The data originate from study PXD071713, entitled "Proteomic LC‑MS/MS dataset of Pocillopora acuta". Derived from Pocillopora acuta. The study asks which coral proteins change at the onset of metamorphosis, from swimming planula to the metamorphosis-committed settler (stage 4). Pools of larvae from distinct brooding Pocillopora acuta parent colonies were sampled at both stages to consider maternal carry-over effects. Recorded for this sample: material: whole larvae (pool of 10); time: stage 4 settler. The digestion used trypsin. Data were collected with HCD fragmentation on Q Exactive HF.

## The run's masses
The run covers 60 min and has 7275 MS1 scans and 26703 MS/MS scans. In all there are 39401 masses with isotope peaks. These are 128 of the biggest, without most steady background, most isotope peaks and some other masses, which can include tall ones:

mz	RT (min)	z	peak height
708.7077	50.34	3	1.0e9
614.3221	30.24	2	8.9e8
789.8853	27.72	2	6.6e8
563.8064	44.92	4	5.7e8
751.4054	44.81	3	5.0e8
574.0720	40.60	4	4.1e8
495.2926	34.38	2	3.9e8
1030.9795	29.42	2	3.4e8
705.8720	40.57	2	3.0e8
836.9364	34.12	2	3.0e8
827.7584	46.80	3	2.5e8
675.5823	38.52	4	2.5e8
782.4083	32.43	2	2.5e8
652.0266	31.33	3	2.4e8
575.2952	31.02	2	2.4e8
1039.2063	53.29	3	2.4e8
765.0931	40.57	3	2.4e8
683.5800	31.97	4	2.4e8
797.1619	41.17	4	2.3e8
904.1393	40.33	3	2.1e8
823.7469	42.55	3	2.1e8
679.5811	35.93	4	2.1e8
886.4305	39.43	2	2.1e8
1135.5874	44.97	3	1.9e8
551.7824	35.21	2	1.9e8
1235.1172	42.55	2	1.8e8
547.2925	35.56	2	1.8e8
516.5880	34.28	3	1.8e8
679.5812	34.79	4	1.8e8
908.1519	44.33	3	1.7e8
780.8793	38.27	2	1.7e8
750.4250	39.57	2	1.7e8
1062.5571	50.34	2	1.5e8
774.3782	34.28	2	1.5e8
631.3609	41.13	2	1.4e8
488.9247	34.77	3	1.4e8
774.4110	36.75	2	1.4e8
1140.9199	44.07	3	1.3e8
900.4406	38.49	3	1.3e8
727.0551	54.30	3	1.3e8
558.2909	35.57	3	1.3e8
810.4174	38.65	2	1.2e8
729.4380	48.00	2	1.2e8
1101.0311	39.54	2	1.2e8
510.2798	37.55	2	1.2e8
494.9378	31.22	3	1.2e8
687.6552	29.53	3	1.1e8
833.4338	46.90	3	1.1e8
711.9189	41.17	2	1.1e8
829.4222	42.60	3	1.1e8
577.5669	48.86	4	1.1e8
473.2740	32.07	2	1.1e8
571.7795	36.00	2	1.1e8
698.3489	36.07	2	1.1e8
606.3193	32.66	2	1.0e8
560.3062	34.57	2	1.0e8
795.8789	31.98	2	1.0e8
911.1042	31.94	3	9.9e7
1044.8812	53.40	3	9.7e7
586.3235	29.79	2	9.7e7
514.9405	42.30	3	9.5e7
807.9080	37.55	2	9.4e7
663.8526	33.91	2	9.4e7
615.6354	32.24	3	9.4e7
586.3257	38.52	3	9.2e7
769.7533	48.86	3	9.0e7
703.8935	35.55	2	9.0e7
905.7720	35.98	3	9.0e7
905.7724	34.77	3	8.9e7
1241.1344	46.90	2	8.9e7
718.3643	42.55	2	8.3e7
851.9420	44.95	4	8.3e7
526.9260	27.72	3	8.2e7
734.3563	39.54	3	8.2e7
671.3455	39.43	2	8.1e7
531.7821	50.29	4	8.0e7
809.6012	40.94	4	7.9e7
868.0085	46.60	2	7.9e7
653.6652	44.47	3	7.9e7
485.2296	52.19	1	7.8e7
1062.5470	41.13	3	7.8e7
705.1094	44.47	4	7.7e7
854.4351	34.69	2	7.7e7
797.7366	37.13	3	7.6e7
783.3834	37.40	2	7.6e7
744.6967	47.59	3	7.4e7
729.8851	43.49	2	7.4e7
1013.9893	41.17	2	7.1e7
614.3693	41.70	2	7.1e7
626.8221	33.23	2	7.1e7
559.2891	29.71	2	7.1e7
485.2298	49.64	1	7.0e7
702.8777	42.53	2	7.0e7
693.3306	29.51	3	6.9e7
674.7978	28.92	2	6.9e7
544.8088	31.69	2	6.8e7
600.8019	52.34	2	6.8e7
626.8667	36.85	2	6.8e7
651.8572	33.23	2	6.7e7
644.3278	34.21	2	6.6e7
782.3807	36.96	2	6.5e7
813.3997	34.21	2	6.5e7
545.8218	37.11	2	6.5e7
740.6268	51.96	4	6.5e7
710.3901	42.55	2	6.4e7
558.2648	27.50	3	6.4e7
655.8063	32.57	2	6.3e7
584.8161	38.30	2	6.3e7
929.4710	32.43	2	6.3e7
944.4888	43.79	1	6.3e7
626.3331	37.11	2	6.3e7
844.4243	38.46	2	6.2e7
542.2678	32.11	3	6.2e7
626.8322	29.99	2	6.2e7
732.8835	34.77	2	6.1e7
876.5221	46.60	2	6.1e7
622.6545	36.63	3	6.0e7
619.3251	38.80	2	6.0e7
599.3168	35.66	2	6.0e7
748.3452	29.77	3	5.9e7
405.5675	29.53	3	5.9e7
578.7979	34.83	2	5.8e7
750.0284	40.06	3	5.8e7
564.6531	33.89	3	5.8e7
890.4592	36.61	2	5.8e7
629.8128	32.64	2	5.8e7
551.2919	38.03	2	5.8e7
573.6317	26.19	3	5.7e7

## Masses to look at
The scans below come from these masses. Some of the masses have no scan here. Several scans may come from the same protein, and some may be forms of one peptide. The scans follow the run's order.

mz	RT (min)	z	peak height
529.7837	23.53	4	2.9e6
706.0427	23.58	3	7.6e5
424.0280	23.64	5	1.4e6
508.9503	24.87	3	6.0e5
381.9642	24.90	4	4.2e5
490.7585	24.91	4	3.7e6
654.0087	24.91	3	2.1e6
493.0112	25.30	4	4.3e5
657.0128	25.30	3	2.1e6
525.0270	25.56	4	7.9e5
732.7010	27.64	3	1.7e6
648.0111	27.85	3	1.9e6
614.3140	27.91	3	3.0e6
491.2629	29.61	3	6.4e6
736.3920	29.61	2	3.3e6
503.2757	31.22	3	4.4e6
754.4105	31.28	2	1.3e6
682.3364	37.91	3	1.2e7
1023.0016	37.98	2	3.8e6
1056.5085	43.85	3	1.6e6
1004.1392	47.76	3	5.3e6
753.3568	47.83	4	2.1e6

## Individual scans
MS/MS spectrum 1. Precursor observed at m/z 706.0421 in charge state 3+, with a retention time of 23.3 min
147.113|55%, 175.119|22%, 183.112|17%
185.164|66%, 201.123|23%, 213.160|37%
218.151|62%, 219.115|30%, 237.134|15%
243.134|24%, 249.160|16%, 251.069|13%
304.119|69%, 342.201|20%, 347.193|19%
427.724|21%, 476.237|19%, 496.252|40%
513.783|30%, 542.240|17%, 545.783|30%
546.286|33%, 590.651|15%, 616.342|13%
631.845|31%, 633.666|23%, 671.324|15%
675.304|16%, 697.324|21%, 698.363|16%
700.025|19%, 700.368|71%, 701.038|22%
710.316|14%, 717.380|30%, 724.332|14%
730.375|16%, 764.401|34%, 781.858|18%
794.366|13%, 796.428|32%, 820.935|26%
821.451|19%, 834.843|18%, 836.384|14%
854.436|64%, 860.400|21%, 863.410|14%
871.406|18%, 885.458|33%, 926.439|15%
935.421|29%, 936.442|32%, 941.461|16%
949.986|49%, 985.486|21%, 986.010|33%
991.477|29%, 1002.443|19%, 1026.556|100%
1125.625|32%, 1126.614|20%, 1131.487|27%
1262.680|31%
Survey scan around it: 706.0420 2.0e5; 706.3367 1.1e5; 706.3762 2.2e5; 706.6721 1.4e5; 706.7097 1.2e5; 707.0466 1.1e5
First choice: RKLEAELADVHHQLEEAK, 99%
From: Myosin motor domain-containing protein (pdam_00005731, A0A3M6UZZ8, Pocillopora damicornis)
Identified fragments: y1 at 147.113; y2-NH3 at 201.123; y2 at 218.151; internal VH at 237.134; internal LE at 243.134; y3 at 347.193; y7²⁺ at 427.724; y4 at 476.237; y8²⁺ at 496.252; b9²⁺ at 513.783; y9²⁺ at 545.783; y9²⁺+i at 546.286; b11²⁺ at 631.845; b12²⁺ at 700.368; y6 at 717.380; b13²⁺ at 764.401; b14²⁺ at 820.935; y7 at 854.436; b15²⁺ at 885.458; b16-NH3²⁺ at 941.461; b16²⁺ at 949.986; y8 at 991.477; b9 at 1026.556; b10 at 1125.625; b11 at 1262.680

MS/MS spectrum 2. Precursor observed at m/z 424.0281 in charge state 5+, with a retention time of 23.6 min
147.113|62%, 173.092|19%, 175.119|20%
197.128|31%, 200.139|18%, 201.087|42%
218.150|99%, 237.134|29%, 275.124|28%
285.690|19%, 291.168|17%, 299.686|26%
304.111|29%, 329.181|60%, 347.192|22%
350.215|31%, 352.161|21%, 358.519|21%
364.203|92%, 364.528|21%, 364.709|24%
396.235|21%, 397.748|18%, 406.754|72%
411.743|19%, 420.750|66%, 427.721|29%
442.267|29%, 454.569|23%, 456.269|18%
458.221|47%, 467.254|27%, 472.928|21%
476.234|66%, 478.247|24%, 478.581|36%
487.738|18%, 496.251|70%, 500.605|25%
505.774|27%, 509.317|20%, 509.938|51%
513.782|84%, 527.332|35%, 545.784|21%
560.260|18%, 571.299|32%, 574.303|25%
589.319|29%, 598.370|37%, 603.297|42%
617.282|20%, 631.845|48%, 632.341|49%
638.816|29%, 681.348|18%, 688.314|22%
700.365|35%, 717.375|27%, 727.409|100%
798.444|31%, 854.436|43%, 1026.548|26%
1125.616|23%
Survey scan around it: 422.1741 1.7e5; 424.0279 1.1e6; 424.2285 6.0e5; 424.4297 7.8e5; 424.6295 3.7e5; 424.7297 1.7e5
Same neutral mass as scan 1, in a different charge state and at about the same time. Shared peaks include that scan's y2, y3, y4, y6, y7, y7²⁺, y8²⁺ and y9²⁺.
First choice: RKLEAELADVHHQLEEAK, 99%
From: Myosin motor domain-containing protein (pdam_00005731, A0A3M6UZZ8, Pocillopora damicornis)
Identified fragments: y1 at 147.113; internal EA-CO at 173.092; y2-H2O at 200.139; internal EA at 201.087; y2 at 218.150; internal VH at 237.134; internal HH at 275.124; b5²⁺ at 299.686; y3-H2O at 329.181; y3 at 347.192; internal DVH at 352.161; b7-H2O²⁺ at 411.743; b7²⁺ at 420.750; y7²⁺ at 427.721; internal KLEA at 442.267; b8²⁺ at 456.269; y4-H2O at 458.221; b12³⁺ at 467.254; y4 at 476.234; y8-NH3²⁺ at 487.738; y8²⁺ at 496.251; b4-H2O at 509.317; b13³⁺ at 509.938; b9²⁺ at 513.782; b4 at 527.332; y9²⁺ at 545.784; y5 at 589.319; b5 at 598.370; y10²⁺ at 603.297; b11²⁺ at 631.845; b11²⁺+i at 632.341; y11²⁺ at 638.816; y6 at 717.375; b6 at 727.409; y7 at 854.436; b9 at 1026.548; b10 at 1125.616

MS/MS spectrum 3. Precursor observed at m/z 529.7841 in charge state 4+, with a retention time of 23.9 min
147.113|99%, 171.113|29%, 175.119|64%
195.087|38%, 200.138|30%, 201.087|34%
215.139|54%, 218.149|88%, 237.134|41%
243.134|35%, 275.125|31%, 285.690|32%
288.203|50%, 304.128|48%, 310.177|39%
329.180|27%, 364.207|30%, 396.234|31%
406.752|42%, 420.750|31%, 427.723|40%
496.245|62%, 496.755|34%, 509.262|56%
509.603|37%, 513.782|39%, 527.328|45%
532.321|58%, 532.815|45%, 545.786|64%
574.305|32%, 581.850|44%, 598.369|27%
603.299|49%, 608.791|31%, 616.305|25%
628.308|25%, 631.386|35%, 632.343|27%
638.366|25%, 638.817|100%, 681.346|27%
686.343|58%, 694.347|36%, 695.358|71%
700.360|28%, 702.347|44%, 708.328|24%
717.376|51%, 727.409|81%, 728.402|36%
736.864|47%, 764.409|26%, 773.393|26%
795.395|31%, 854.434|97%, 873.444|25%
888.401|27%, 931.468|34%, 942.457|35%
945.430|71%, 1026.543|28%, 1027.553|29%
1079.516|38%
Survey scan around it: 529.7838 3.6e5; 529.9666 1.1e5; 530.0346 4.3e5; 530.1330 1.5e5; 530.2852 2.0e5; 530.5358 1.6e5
The same neutral mass as scan 1, at another charge. Shared peaks include that scan's b13²⁺, y1, y2, y6, y7, y7²⁺, y8²⁺ and y9²⁺.
First choice: RKLEAELADVHHQLEEAK, 99%
From: Myosin motor domain-containing protein (pdam_00005731, A0A3M6UZZ8, Pocillopora damicornis)
Identified fragments: y1 at 147.113; y2-H2O at 200.138; internal EA at 201.087; internal LE-CO at 215.139; y2 at 218.149; internal VH at 237.134; internal LE at 243.134; internal HH at 275.125; y3-H2O at 329.180; b6²⁺ at 364.207; b7²⁺ at 420.750; y7²⁺ at 427.723; y8²⁺ at 496.245; b9²⁺ at 513.782; b4 at 527.328; y9²⁺ at 545.786; b5 at 598.369; y10²⁺ at 603.299; y11²⁺ at 638.817; y12²⁺ at 695.358; y6 at 717.376; b6 at 727.409; b13²⁺ at 764.409; y14²⁺ at 795.395; y7 at 854.434

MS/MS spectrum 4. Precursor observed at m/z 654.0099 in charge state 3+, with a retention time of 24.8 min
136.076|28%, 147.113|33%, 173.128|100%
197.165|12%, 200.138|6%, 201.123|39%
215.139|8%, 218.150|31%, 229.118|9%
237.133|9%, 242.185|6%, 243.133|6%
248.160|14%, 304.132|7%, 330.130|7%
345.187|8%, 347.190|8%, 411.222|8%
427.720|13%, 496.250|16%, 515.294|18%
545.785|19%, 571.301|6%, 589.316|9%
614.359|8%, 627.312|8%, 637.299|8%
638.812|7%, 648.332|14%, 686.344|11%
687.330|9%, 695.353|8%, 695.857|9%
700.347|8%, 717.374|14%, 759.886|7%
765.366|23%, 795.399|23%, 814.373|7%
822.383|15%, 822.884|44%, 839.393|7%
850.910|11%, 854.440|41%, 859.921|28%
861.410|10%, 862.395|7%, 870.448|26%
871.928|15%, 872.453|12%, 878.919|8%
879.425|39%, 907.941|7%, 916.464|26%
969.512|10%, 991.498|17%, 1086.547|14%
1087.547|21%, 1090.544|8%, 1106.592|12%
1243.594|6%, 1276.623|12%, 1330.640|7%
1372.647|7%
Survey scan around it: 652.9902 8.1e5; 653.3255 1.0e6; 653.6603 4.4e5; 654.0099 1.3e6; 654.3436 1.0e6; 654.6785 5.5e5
Against scan 2, this peptide measures about 156.10 Da lighter. Shared peaks include scan 2's y3, y5, y6, y7, y7²⁺, y8²⁺, y9²⁺ and y11²⁺. Moved by the same mass: scan 2's b6 to 571.301 (b5 here), b9 to 870.448 (b8 here), b10 to 969.512 (b9 here).
First choice: KLEAELADVHHQLEEAK, 99%
From: Myosin motor domain-containing protein (pdam_00005731, A0A3M6UZZ8, Pocillopora damicornis)
Identified fragments: y1 at 147.113; y2-H2O at 200.138; y2-NH3 at 201.123; internal LE-CO at 215.139; y2 at 218.150; internal VH at 237.133; b2 at 242.185; internal LE at 243.133; internal EAE at 330.130; y3 at 347.190; y7²⁺ at 427.720; y8²⁺ at 496.250; y9²⁺ at 545.785; b5 at 571.301; y5 at 589.316; y11²⁺ at 638.812; prec-NH3³⁺ at 648.332; b12²⁺ at 686.344; y12²⁺ at 695.353; y12²⁺+i at 695.857; y6-NH3 at 700.347; y6 at 717.374; y13²⁺ at 759.886; y14²⁺ at 795.399; y15-H2O²⁺ at 850.910; y7 at 854.440; y15²⁺ at 859.921; b8 at 870.448; b15²⁺ at 871.928; y16-NH3²⁺ at 907.941; y16²⁺ at 916.464; b9 at 969.512; y8 at 991.498; y9 at 1090.544; b10 at 1106.592; y11 at 1276.623

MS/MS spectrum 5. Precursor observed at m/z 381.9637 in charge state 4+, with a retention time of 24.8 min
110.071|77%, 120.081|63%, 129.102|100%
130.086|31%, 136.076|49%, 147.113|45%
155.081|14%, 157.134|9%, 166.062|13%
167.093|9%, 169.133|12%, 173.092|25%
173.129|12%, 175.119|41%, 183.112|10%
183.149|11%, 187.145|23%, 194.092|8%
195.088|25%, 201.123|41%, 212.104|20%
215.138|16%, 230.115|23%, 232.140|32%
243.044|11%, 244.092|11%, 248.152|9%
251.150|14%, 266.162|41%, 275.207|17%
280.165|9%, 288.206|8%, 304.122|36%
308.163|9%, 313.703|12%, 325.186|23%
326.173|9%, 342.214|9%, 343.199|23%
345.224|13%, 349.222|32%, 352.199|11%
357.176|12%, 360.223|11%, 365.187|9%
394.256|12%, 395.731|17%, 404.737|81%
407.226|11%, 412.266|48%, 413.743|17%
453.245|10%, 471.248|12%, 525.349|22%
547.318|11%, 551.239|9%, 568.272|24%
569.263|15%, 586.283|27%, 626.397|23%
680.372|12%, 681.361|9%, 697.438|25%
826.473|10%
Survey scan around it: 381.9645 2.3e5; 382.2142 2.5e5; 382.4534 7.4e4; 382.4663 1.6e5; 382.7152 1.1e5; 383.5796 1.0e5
First choice: QTIQDLEATIHKK, 99%
From: Myosin motor domain-containing protein (pdam_00005731, A0A3M6UZZ8, Pocillopora damicornis)
Identified fragments: imm. H at 110.071; y1-H2O at 129.102; y1-NH3 at 130.086; y1 at 147.113; internal AT-H2O at 155.081; internal AT at 173.092; internal TI-CO at 187.145; b2-H2O at 212.104; internal TI at 215.138; b2 at 230.115; internal QD at 244.092; internal IH at 251.150; internal HK at 266.162; y2 at 275.207; y5²⁺ at 313.703; b3-H2O at 325.186; b3-NH3 at 326.173; b3 at 343.199; y6²⁺ at 349.222; y9³⁺ at 352.199; internal IQD at 357.176; y3-H2O at 394.256; y7-H2O²⁺ at 404.737; y3 at 412.266; y7²⁺ at 413.743; b4-H2O at 453.245; b4 at 471.248; y4 at 525.349; b5-H2O at 568.272; b5-NH3 at 569.263; b5 at 586.283; y5 at 626.397; b6-H2O at 681.361; y6 at 697.438; y7 at 826.473

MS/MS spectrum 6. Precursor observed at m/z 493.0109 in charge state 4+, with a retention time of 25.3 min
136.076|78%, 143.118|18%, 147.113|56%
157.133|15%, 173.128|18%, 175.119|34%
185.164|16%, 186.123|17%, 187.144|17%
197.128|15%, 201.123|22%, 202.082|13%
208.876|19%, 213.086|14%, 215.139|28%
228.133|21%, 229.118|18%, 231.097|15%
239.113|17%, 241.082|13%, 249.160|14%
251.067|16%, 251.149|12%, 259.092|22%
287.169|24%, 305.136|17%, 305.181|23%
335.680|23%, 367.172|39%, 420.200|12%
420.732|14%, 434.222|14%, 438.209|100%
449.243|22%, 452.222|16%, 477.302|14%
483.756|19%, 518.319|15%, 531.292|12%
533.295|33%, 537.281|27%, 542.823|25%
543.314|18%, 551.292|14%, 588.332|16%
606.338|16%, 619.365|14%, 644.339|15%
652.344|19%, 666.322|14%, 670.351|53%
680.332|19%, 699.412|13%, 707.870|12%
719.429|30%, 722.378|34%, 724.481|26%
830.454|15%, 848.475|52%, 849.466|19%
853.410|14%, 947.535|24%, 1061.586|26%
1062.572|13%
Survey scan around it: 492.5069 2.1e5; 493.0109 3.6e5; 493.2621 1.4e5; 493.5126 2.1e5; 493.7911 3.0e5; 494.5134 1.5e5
First choice: HTQAVEELNVELETTKK, 99%
From: Myosin motor domain-containing protein (pdam_00005731, A0A3M6UZZ8, Pocillopora damicornis)
Identified fragments: y1 at 147.113; b2 at 239.113; b3 at 367.172; b4-H2O at 420.200; b4 at 438.209; y4 at 477.302; y9²⁺ at 531.292; b5 at 537.281; y5-H2O at 588.332; y5 at 606.338; b6 at 666.322; y12-H2O²⁺ at 707.870; y6 at 719.429; y7-H2O at 830.454; y7 at 848.475; y8 at 947.535; y9 at 1061.586

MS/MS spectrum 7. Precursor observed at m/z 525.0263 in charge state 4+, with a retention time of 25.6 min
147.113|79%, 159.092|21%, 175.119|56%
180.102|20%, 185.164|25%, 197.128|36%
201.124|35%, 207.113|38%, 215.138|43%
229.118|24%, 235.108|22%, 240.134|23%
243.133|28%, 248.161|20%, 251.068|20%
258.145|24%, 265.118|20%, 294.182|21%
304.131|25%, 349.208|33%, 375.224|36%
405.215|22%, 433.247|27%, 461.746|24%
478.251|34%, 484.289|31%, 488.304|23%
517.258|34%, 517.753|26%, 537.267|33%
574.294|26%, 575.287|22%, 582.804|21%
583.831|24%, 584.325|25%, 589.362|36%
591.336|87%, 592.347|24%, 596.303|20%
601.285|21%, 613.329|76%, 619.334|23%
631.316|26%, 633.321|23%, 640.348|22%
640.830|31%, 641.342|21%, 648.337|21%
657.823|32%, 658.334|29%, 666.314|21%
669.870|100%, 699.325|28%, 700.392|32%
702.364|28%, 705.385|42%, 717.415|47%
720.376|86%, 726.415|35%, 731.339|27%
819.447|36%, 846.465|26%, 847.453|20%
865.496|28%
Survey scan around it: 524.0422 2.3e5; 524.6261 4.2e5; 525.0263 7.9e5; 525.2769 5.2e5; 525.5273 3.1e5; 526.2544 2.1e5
First choice: QKHTQAVEELNVELETTK, 99%
From: Myosin motor domain-containing protein (pdam_00005731, A0A3M6UZZ8, Pocillopora damicornis)
Identified fragments: y1 at 147.113; b2-NH3 at 240.134; y2 at 248.161; y3 at 349.208; b8²⁺ at 461.746; y4 at 478.251; b9-H2O²⁺ at 517.258; b9-NH3²⁺ at 517.753; b10-NH3²⁺ at 574.294; b10²⁺ at 582.804; y5 at 591.336; b11-NH3²⁺ at 631.316; y12²⁺ at 702.364; y6 at 720.376; y7 at 819.447
Likely also present: KQNLELEQTIVEK/3 at m/z 524.63, with y3 at 375.224; b4 at 484.289; y4 at 488.304; b5 at 613.329; y6 at 717.415; b6 at 726.415

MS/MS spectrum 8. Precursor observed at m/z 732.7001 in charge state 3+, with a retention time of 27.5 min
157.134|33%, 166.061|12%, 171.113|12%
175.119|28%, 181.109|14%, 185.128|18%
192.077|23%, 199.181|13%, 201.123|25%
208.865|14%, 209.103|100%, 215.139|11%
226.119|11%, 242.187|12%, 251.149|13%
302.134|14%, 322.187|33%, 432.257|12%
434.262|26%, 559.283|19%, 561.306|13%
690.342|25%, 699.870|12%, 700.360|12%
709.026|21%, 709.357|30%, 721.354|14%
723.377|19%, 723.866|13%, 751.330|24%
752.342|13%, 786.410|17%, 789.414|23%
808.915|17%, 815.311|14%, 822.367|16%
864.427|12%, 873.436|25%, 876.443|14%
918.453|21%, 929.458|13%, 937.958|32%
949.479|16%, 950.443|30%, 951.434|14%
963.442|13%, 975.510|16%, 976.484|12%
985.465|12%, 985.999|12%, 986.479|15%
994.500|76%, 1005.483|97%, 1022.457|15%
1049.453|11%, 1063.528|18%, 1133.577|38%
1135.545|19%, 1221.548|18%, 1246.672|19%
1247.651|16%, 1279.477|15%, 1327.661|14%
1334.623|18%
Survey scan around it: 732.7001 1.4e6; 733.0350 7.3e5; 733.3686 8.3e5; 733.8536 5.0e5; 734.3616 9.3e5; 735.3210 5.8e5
First choice: AHLEEGNAQLKSEVEELGSR, 99%
From: Myosin motor domain-containing protein (pdam_00005731, A0A3M6UZZ8, Pocillopora damicornis)
Identified fragments: internal LG at 171.113; y1 at 175.119; a2 at 181.109; b2 at 209.103; b4²⁺ at 226.119; internal LK at 242.187; internal HL at 251.149; b3 at 322.187; y4 at 432.257; y5 at 561.306; y6 at 690.342; y19³⁺ at 709.026; y19³⁺+i at 709.357; y13²⁺ at 723.377; b7 at 751.330; y7 at 789.414; y15²⁺ at 808.915; b8 at 822.367; y16-H2O²⁺ at 864.427; y16²⁺ at 873.436; y8 at 918.453; y17²⁺ at 937.958; b9 at 950.443; y18-NH3²⁺ at 985.999; y18²⁺ at 994.500; y9 at 1005.483; b10 at 1063.528; y10 at 1133.577; y11 at 1246.672

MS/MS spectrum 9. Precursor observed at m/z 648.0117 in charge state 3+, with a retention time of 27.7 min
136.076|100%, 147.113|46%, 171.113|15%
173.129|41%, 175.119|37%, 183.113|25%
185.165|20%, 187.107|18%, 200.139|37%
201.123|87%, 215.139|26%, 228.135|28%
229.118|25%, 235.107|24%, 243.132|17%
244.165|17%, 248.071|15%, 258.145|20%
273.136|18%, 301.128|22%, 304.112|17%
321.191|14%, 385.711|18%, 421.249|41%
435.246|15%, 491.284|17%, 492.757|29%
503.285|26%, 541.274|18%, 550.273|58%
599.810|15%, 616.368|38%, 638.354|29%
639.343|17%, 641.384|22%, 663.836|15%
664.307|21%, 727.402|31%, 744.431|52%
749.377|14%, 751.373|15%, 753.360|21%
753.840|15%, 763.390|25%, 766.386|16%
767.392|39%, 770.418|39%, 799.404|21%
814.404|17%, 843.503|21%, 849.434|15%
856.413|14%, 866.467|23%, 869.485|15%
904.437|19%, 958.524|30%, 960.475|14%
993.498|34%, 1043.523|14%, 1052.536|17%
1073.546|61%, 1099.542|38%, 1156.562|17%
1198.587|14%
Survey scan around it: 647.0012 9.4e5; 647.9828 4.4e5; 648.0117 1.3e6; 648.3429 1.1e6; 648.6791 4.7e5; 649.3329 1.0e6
First choice: KRLQDEVDDVQLNLEK, 99%
From: Myosin motor domain-containing protein (pdam_00005731, A0A3M6UZZ8, Pocillopora damicornis)
Identified fragments: y1 at 147.113; y2-H2O at 258.145; b5²⁺ at 321.191; b6²⁺ at 385.711; b7²⁺ at 435.246; b8²⁺ at 492.757; y4 at 503.285; b9-H2O²⁺ at 541.274; b9²⁺ at 550.273; b10²⁺ at 599.810; y5 at 616.368; b5 at 641.384; b11²⁺ at 663.836; y6-NH3 at 727.402; y6 at 744.431; b6 at 770.418; y7 at 843.503; b7 at 869.485; y8 at 958.524; y9 at 1073.546; b9 at 1099.542

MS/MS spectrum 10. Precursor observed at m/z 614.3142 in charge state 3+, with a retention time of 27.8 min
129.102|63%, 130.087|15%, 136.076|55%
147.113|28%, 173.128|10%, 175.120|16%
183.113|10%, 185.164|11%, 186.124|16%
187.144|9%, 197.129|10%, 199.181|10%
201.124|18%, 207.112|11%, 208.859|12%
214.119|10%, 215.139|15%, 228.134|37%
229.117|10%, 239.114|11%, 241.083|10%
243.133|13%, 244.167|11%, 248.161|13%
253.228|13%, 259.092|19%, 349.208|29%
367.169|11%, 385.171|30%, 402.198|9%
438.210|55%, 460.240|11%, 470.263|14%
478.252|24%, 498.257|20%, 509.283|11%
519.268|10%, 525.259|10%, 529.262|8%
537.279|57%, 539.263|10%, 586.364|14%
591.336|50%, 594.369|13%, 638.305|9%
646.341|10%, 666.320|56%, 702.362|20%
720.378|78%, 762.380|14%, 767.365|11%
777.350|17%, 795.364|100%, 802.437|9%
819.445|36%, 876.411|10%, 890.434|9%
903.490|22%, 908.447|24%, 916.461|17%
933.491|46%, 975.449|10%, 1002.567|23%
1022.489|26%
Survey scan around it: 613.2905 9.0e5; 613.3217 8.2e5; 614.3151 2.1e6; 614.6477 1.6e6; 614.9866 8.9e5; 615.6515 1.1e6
Compared with scan 6, this peptide measures about 128.09 Da lighter. The peaks in common include that scan's b2, b3, b4, b5, b6 and y1. Shifted by that mass: that scan's y4 to 349.208 (y3 here), y5 to 478.252 (y4 here), y6 to 591.336 (y5 here), y7 to 720.378 (y6 here), y8 to 819.445 (y7 here).
First choice: HTQAVEELNVELETTK, 99%
From: Myosin motor domain-containing protein (pdam_00005731, A0A3M6UZZ8, Pocillopora damicornis)
Identified fragments: y1-H2O at 129.102; y1-NH3 at 130.087; y1 at 147.113; internal NV-CO at 186.124; internal VE-CO at 201.124; internal NV at 214.119; internal EL-CO at 215.139; internal LN at 228.134; internal VE at 229.117; b2 at 239.114; internal EE-H2O at 241.083; internal EL at 243.133; y2 at 248.161; internal EE at 259.092; y3 at 349.208; b3 at 367.169; b4 at 438.210; y4-H2O at 460.240; y4 at 478.252; a5 at 509.283; b5-H2O at 519.268; b5 at 537.279; y5 at 591.336; b6 at 666.320; y12²⁺ at 702.362; y6 at 720.378; a7 at 767.365; b7-H2O at 777.350; b7 at 795.364; y7 at 819.445; b8-H2O at 890.434; b8 at 908.447; y8-NH3 at 916.461; y8 at 933.491; b9 at 1022.489

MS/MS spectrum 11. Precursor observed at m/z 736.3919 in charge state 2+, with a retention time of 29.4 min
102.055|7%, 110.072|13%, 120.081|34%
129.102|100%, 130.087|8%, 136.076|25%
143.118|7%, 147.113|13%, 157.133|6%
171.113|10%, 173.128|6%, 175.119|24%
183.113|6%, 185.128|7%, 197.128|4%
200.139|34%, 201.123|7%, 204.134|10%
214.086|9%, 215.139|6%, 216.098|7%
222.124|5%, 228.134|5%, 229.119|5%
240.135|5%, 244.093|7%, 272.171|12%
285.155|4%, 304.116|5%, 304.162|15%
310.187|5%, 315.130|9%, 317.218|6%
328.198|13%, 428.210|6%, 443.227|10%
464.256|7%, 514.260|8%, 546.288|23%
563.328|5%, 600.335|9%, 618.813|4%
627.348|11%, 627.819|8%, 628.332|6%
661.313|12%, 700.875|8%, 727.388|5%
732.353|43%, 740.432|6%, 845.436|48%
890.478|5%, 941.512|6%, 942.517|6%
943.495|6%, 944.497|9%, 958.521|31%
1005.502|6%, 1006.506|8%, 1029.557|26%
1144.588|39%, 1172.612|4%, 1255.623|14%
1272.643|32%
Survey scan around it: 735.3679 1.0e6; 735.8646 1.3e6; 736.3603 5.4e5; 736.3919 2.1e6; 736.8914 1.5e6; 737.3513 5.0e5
First choice: AKQDALIADLEER, 99%
From: Myosin motor domain-containing protein (pdam_00005731, A0A3M6UZZ8, Pocillopora damicornis)
Identified fragments: imm. E at 102.055; internal AL-CO at 157.133; y1 at 175.119; b2-NH3 at 183.113; internal AL at 185.128; b2 at 200.139; internal DL-CO at 201.123; internal QD-CO at 216.098; internal DL at 229.119; internal QD at 244.093; y2 at 304.162; b3-H2O at 310.187; internal QDA at 315.130; b3 at 328.198; b4 at 443.227; b5 at 514.260; y4 at 546.288; b6 at 627.348; y11-H2O²⁺ at 627.819; y5 at 661.313; y12²⁺ at 700.875; prec-H2O²⁺ at 727.388; y6 at 732.353; b7 at 740.432; y7 at 845.436; y8 at 958.521; y9 at 1029.557; y10 at 1144.588; y11-NH3 at 1255.623; y11 at 1272.643

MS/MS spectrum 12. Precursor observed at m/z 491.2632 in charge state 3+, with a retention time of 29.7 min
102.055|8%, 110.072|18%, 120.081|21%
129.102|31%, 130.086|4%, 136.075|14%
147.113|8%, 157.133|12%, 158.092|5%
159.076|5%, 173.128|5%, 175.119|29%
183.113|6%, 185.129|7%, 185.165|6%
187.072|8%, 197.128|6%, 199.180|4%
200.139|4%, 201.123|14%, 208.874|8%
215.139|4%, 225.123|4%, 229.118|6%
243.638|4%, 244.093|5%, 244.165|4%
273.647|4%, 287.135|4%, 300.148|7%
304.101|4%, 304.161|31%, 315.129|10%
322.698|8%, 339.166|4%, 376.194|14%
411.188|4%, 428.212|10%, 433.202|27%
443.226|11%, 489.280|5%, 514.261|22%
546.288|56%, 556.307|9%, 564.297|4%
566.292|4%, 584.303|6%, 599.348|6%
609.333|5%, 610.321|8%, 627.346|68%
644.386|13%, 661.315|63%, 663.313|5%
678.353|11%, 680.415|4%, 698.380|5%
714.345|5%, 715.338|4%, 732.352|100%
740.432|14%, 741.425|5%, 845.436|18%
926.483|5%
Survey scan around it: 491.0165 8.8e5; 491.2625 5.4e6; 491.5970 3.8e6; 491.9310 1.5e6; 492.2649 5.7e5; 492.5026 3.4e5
Same neutral mass as scan 11, in a different charge state and at about the same time. The peaks in common include that scan's b6, b7, y1, y2, y4, y5, y6 and y7.
First choice: AKQDALIADLEER, 98%
From: Myosin motor domain-containing protein (pdam_00005731, A0A3M6UZZ8, Pocillopora damicornis)
Identified fragments: imm. E at 102.055; internal AL-CO at 157.133; y1-NH3 at 158.092; internal DA-CO at 159.076; y1 at 175.119; b2-NH3 at 183.113; internal AL at 185.129; internal DA at 187.072; b2 at 200.139; internal DL-CO at 201.123; internal DL at 229.118; internal QD at 244.093; y4²⁺ at 273.647; y2-NH3 at 287.135; y2 at 304.161; internal QDA at 315.129; internal QDAL at 428.212; y3 at 433.202; b4 at 443.226; b5 at 514.261; y4 at 546.288; a6 at 599.348; b6-H2O at 609.333; b6-NH3 at 610.321; b6 at 627.346; y5 at 661.315; y6-H2O at 714.345; y6 at 732.352; b7 at 740.432; y7 at 845.436

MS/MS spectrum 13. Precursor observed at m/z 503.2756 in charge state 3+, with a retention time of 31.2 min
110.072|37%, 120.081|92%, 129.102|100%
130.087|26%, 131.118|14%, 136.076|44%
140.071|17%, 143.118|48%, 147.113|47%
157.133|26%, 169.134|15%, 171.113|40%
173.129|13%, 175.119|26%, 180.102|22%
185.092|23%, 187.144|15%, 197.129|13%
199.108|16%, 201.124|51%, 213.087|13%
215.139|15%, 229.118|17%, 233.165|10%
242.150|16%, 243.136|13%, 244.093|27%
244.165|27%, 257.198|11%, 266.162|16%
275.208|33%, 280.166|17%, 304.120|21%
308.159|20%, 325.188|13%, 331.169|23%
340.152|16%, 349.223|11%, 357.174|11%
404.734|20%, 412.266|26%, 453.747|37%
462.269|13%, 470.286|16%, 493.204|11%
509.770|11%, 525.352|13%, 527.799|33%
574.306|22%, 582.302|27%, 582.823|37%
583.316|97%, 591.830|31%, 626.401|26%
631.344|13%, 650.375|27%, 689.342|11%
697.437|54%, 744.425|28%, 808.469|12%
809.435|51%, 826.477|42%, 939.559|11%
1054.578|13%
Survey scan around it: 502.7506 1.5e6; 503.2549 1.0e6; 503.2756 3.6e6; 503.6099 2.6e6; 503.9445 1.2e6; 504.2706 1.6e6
Against scan 5, the neutral mass is about 17.02 Da lighter. Shared peaks include that scan's y1, y2, y3, y4, y5, y6, y6²⁺ and y7. Moved by the same mass: scan 5's b2 to 213.087.
First choice: (-17.03)-QTIQDLEATIHKK, 99%
From: Myosin motor domain-containing protein (pdam_00005731, A0A3M6UZZ8, Pocillopora damicornis)
Identified fragments: imm. H at 110.072; y1-H2O at 129.102; y1-NH3 at 130.087; y1 at 147.113; a2 at 185.092; b2 at 213.087; y2-H2O at 257.198; y2 at 275.208; b3-H2O at 308.159; y6²⁺ at 349.223; internal IQD at 357.174; y7-H2O²⁺ at 404.734; y3 at 412.266; y8²⁺ at 470.286; y4 at 525.352; y9²⁺ at 527.799; y10-H2O²⁺ at 582.823; y10-NH3²⁺ at 583.316; y10²⁺ at 591.830; y5 at 626.401; y6 at 697.437; y7-H2O at 808.469; y7 at 826.477; y8 at 939.559; y9 at 1054.578

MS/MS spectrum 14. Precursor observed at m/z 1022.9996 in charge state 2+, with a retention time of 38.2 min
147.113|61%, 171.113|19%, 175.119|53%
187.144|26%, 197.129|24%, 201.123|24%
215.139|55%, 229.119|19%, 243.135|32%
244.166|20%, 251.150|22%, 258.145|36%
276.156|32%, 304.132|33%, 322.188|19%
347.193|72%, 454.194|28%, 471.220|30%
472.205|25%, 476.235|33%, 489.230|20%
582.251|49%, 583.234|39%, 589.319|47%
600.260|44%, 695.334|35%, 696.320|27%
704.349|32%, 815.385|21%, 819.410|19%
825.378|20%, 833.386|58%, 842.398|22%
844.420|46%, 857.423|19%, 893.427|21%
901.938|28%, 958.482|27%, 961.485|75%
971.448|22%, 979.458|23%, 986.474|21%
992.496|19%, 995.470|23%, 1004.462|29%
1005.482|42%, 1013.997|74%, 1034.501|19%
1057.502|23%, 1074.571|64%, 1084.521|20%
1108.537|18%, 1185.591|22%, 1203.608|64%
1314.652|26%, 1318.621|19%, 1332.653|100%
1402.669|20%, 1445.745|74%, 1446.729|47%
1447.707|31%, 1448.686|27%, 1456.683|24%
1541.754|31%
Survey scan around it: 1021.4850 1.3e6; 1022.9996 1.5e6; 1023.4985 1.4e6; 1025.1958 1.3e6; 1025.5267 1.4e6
First choice: ELDNQLEELKEDLEAEK, 99%
From: Myosin motor domain-containing protein (pdam_00005731, A0A3M6UZZ8, Pocillopora damicornis)
Identified fragments: y1 at 147.113; internal LD-CO at 201.123; a2 at 215.139; internal LD at 229.119; b2 at 243.135; y2-H2O at 258.145; y2 at 276.156; y3 at 347.193; b4-H2O at 454.194; internal LDNQ at 471.220; b4 at 472.205; y4 at 476.235; b5-H2O at 582.251; b5-NH3 at 583.234; y5 at 589.319; b5 at 600.260; b6-H2O at 695.334; b6-NH3 at 696.320; y6 at 704.349; y7-H2O at 815.385; y7 at 833.386; b7 at 842.398; y14²⁺ at 844.420; y15-NH3²⁺ at 893.427; y15²⁺ at 901.938; y16²⁺ at 958.482; y8 at 961.485; prec-H2O²⁺ at 1013.997; y9 at 1074.571; b9 at 1084.521; y10-H2O at 1185.591; y10 at 1203.608; y11-H2O at 1314.652; y11 at 1332.653; y12 at 1445.745; b12 at 1456.683

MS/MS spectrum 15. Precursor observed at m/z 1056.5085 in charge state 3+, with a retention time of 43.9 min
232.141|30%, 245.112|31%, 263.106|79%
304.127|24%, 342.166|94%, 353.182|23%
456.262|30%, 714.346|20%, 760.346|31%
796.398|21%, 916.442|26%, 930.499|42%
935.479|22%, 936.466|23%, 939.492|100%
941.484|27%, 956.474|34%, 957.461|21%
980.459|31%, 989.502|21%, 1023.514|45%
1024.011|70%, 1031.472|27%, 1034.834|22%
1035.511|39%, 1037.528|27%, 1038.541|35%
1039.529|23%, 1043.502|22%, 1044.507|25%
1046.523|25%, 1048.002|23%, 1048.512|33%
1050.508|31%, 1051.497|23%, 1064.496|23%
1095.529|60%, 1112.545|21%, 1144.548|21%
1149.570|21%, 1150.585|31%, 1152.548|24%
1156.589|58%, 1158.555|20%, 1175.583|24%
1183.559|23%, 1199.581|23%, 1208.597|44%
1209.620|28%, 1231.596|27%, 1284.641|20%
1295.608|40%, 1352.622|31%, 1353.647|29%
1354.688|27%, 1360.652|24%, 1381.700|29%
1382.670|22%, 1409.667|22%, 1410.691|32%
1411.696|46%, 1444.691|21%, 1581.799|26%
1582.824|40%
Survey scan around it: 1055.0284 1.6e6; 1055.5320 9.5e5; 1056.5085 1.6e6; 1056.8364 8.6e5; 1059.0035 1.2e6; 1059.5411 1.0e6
First choice: RELGEELESLKSELEESIDTTAAAQDM(+15.99)R isolated at M+1, 80%
From: Myosin motor domain-containing protein (pdam_00005731, A0A3M6UZZ8, Pocillopora damicornis), if the peptide is right
Identified fragments: b4 at 456.262; b6 at 714.346; y7-H2O at 760.346; b16²⁺ at 936.466; b8 at 956.474; y9 at 980.459; b9 at 1043.502; b9+i at 1044.507; prec-NH3³⁺ at 1050.508; b20²⁺ at 1144.548; b10 at 1156.589; y12-CH4SO at 1231.596; y12 at 1295.608; b12-NH3 at 1354.688

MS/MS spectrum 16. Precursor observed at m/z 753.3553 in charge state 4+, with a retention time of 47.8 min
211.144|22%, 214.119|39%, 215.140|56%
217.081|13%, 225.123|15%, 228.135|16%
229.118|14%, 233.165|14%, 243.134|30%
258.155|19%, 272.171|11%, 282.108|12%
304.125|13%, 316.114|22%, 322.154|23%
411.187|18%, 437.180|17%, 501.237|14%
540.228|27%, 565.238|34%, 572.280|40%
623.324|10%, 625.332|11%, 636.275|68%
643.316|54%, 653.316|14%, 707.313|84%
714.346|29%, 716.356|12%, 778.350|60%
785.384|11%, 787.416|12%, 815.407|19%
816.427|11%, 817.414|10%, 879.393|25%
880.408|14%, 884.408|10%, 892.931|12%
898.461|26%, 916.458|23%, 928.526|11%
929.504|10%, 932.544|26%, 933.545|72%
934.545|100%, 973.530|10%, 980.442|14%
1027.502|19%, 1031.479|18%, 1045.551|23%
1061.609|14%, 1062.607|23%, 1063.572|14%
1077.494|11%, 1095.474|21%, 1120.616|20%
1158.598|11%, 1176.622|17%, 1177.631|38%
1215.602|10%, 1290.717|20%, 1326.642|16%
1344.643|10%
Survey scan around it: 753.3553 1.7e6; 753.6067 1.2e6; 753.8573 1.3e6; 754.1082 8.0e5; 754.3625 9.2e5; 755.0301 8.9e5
First choice: ELGEELESLKSELEESIDTTAAAQDM(+15.99)R, 90%
From: Myosin motor domain-containing protein (pdam_00005731, A0A3M6UZZ8, Pocillopora damicornis)
Identified fragments: internal AAA at 214.119; a2 at 215.140; b2-H2O at 225.123; b2 at 243.134; y2-CH4SO at 258.155; internal GEE at 316.114; y2 at 322.154; b4-H2O at 411.187; y3 at 437.180; y4-CH4SO at 501.237; b5-H2O at 540.228; y4 at 565.238; y5-CH4SO at 572.280; y5 at 636.275; y6-CH4SO at 643.316; b6-H2O at 653.316; y6 at 707.313; y7 at 778.350; b14-NH3²⁺ at 785.384; y8 at 879.393; b16-H2O²⁺ at 892.931; y9 at 980.442; y10-CH4SO at 1031.479; y10 at 1095.474; b11 at 1215.602; b12-H2O at 1326.642; b12 at 1344.643

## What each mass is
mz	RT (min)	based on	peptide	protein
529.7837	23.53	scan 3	RKLEAELADVHHQLEEAK	Myosin motor domain-containing protein (A0A3M6UZZ8)
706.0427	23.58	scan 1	RKLEAELADVHHQLEEAK	Myosin motor domain-containing protein (A0A3M6UZZ8)
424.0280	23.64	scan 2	RKLEAELADVHHQLEEAK	Myosin motor domain-containing protein (A0A3M6UZZ8)
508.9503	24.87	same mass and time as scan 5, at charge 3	QTIQDLEATIHKK	Myosin motor domain-containing protein (A0A3M6UZZ8)
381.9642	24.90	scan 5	QTIQDLEATIHKK	Myosin motor domain-containing protein (A0A3M6UZZ8)
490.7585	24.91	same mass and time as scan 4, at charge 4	KLEAELADVHHQLEEAK	Myosin motor domain-containing protein (A0A3M6UZZ8)
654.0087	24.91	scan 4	KLEAELADVHHQLEEAK	Myosin motor domain-containing protein (A0A3M6UZZ8)
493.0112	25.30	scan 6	HTQAVEELNVELETTKK	Myosin motor domain-containing protein (A0A3M6UZZ8)
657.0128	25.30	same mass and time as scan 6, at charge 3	HTQAVEELNVELETTKK	Myosin motor domain-containing protein (A0A3M6UZZ8)
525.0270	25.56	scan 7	QKHTQAVEELNVELETTK	Myosin motor domain-containing protein (A0A3M6UZZ8)
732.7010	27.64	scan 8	AHLEEGNAQLKSEVEELGSR	Myosin motor domain-containing protein (A0A3M6UZZ8)
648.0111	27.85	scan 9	KRLQDEVDDVQLNLEK	Myosin motor domain-containing protein (A0A3M6UZZ8)
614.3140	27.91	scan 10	HTQAVEELNVELETTK	Myosin motor domain-containing protein (A0A3M6UZZ8)
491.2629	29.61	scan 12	AKQDALIADLEER	Myosin motor domain-containing protein (A0A3M6UZZ8)
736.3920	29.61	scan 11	AKQDALIADLEER	Myosin motor domain-containing protein (A0A3M6UZZ8)
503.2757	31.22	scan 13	(-17.03)-QTIQDLEATIHKK	Myosin motor domain-containing protein (A0A3M6UZZ8)
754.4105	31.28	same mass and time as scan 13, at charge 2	(-17.03)-QTIQDLEATIHKK	Myosin motor domain-containing protein (A0A3M6UZZ8)
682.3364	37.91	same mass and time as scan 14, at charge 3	ELDNQLEELKEDLEAEK	Myosin motor domain-containing protein (A0A3M6UZZ8)
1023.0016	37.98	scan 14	ELDNQLEELKEDLEAEK	Myosin motor domain-containing protein (A0A3M6UZZ8)
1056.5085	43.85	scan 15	RELGEELESLKSELEESIDTTAAAQDM(+15.99)R isolated at M+1 (uncertain)	Myosin motor domain-containing protein (A0A3M6UZZ8), if the peptide is right
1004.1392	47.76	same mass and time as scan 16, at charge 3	ELGEELESLKSELEESIDTTAAAQDM(+15.99)R	Myosin motor domain-containing protein (A0A3M6UZZ8)
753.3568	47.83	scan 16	ELGEELESLKSELEESIDTTAAAQDM(+15.99)R	Myosin motor domain-containing protein (A0A3M6UZZ8)

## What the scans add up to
- Scans 1, 2, 3, 4, 5, 6, 7, 8, 9, 10, 11, 12, 13, 14 and 16: 11 peptides of Myosin motor domain-containing protein (pdam_00005731, A0A3M6UZZ8, Pocillopora damicornis). These scans cover residues 1034-1046, 1062-1092, 1119-1135, 1147-1173, 1203-1221, 1231-1250 and 1427-1442 of its 1976 residues. Scan 15 may belong here too.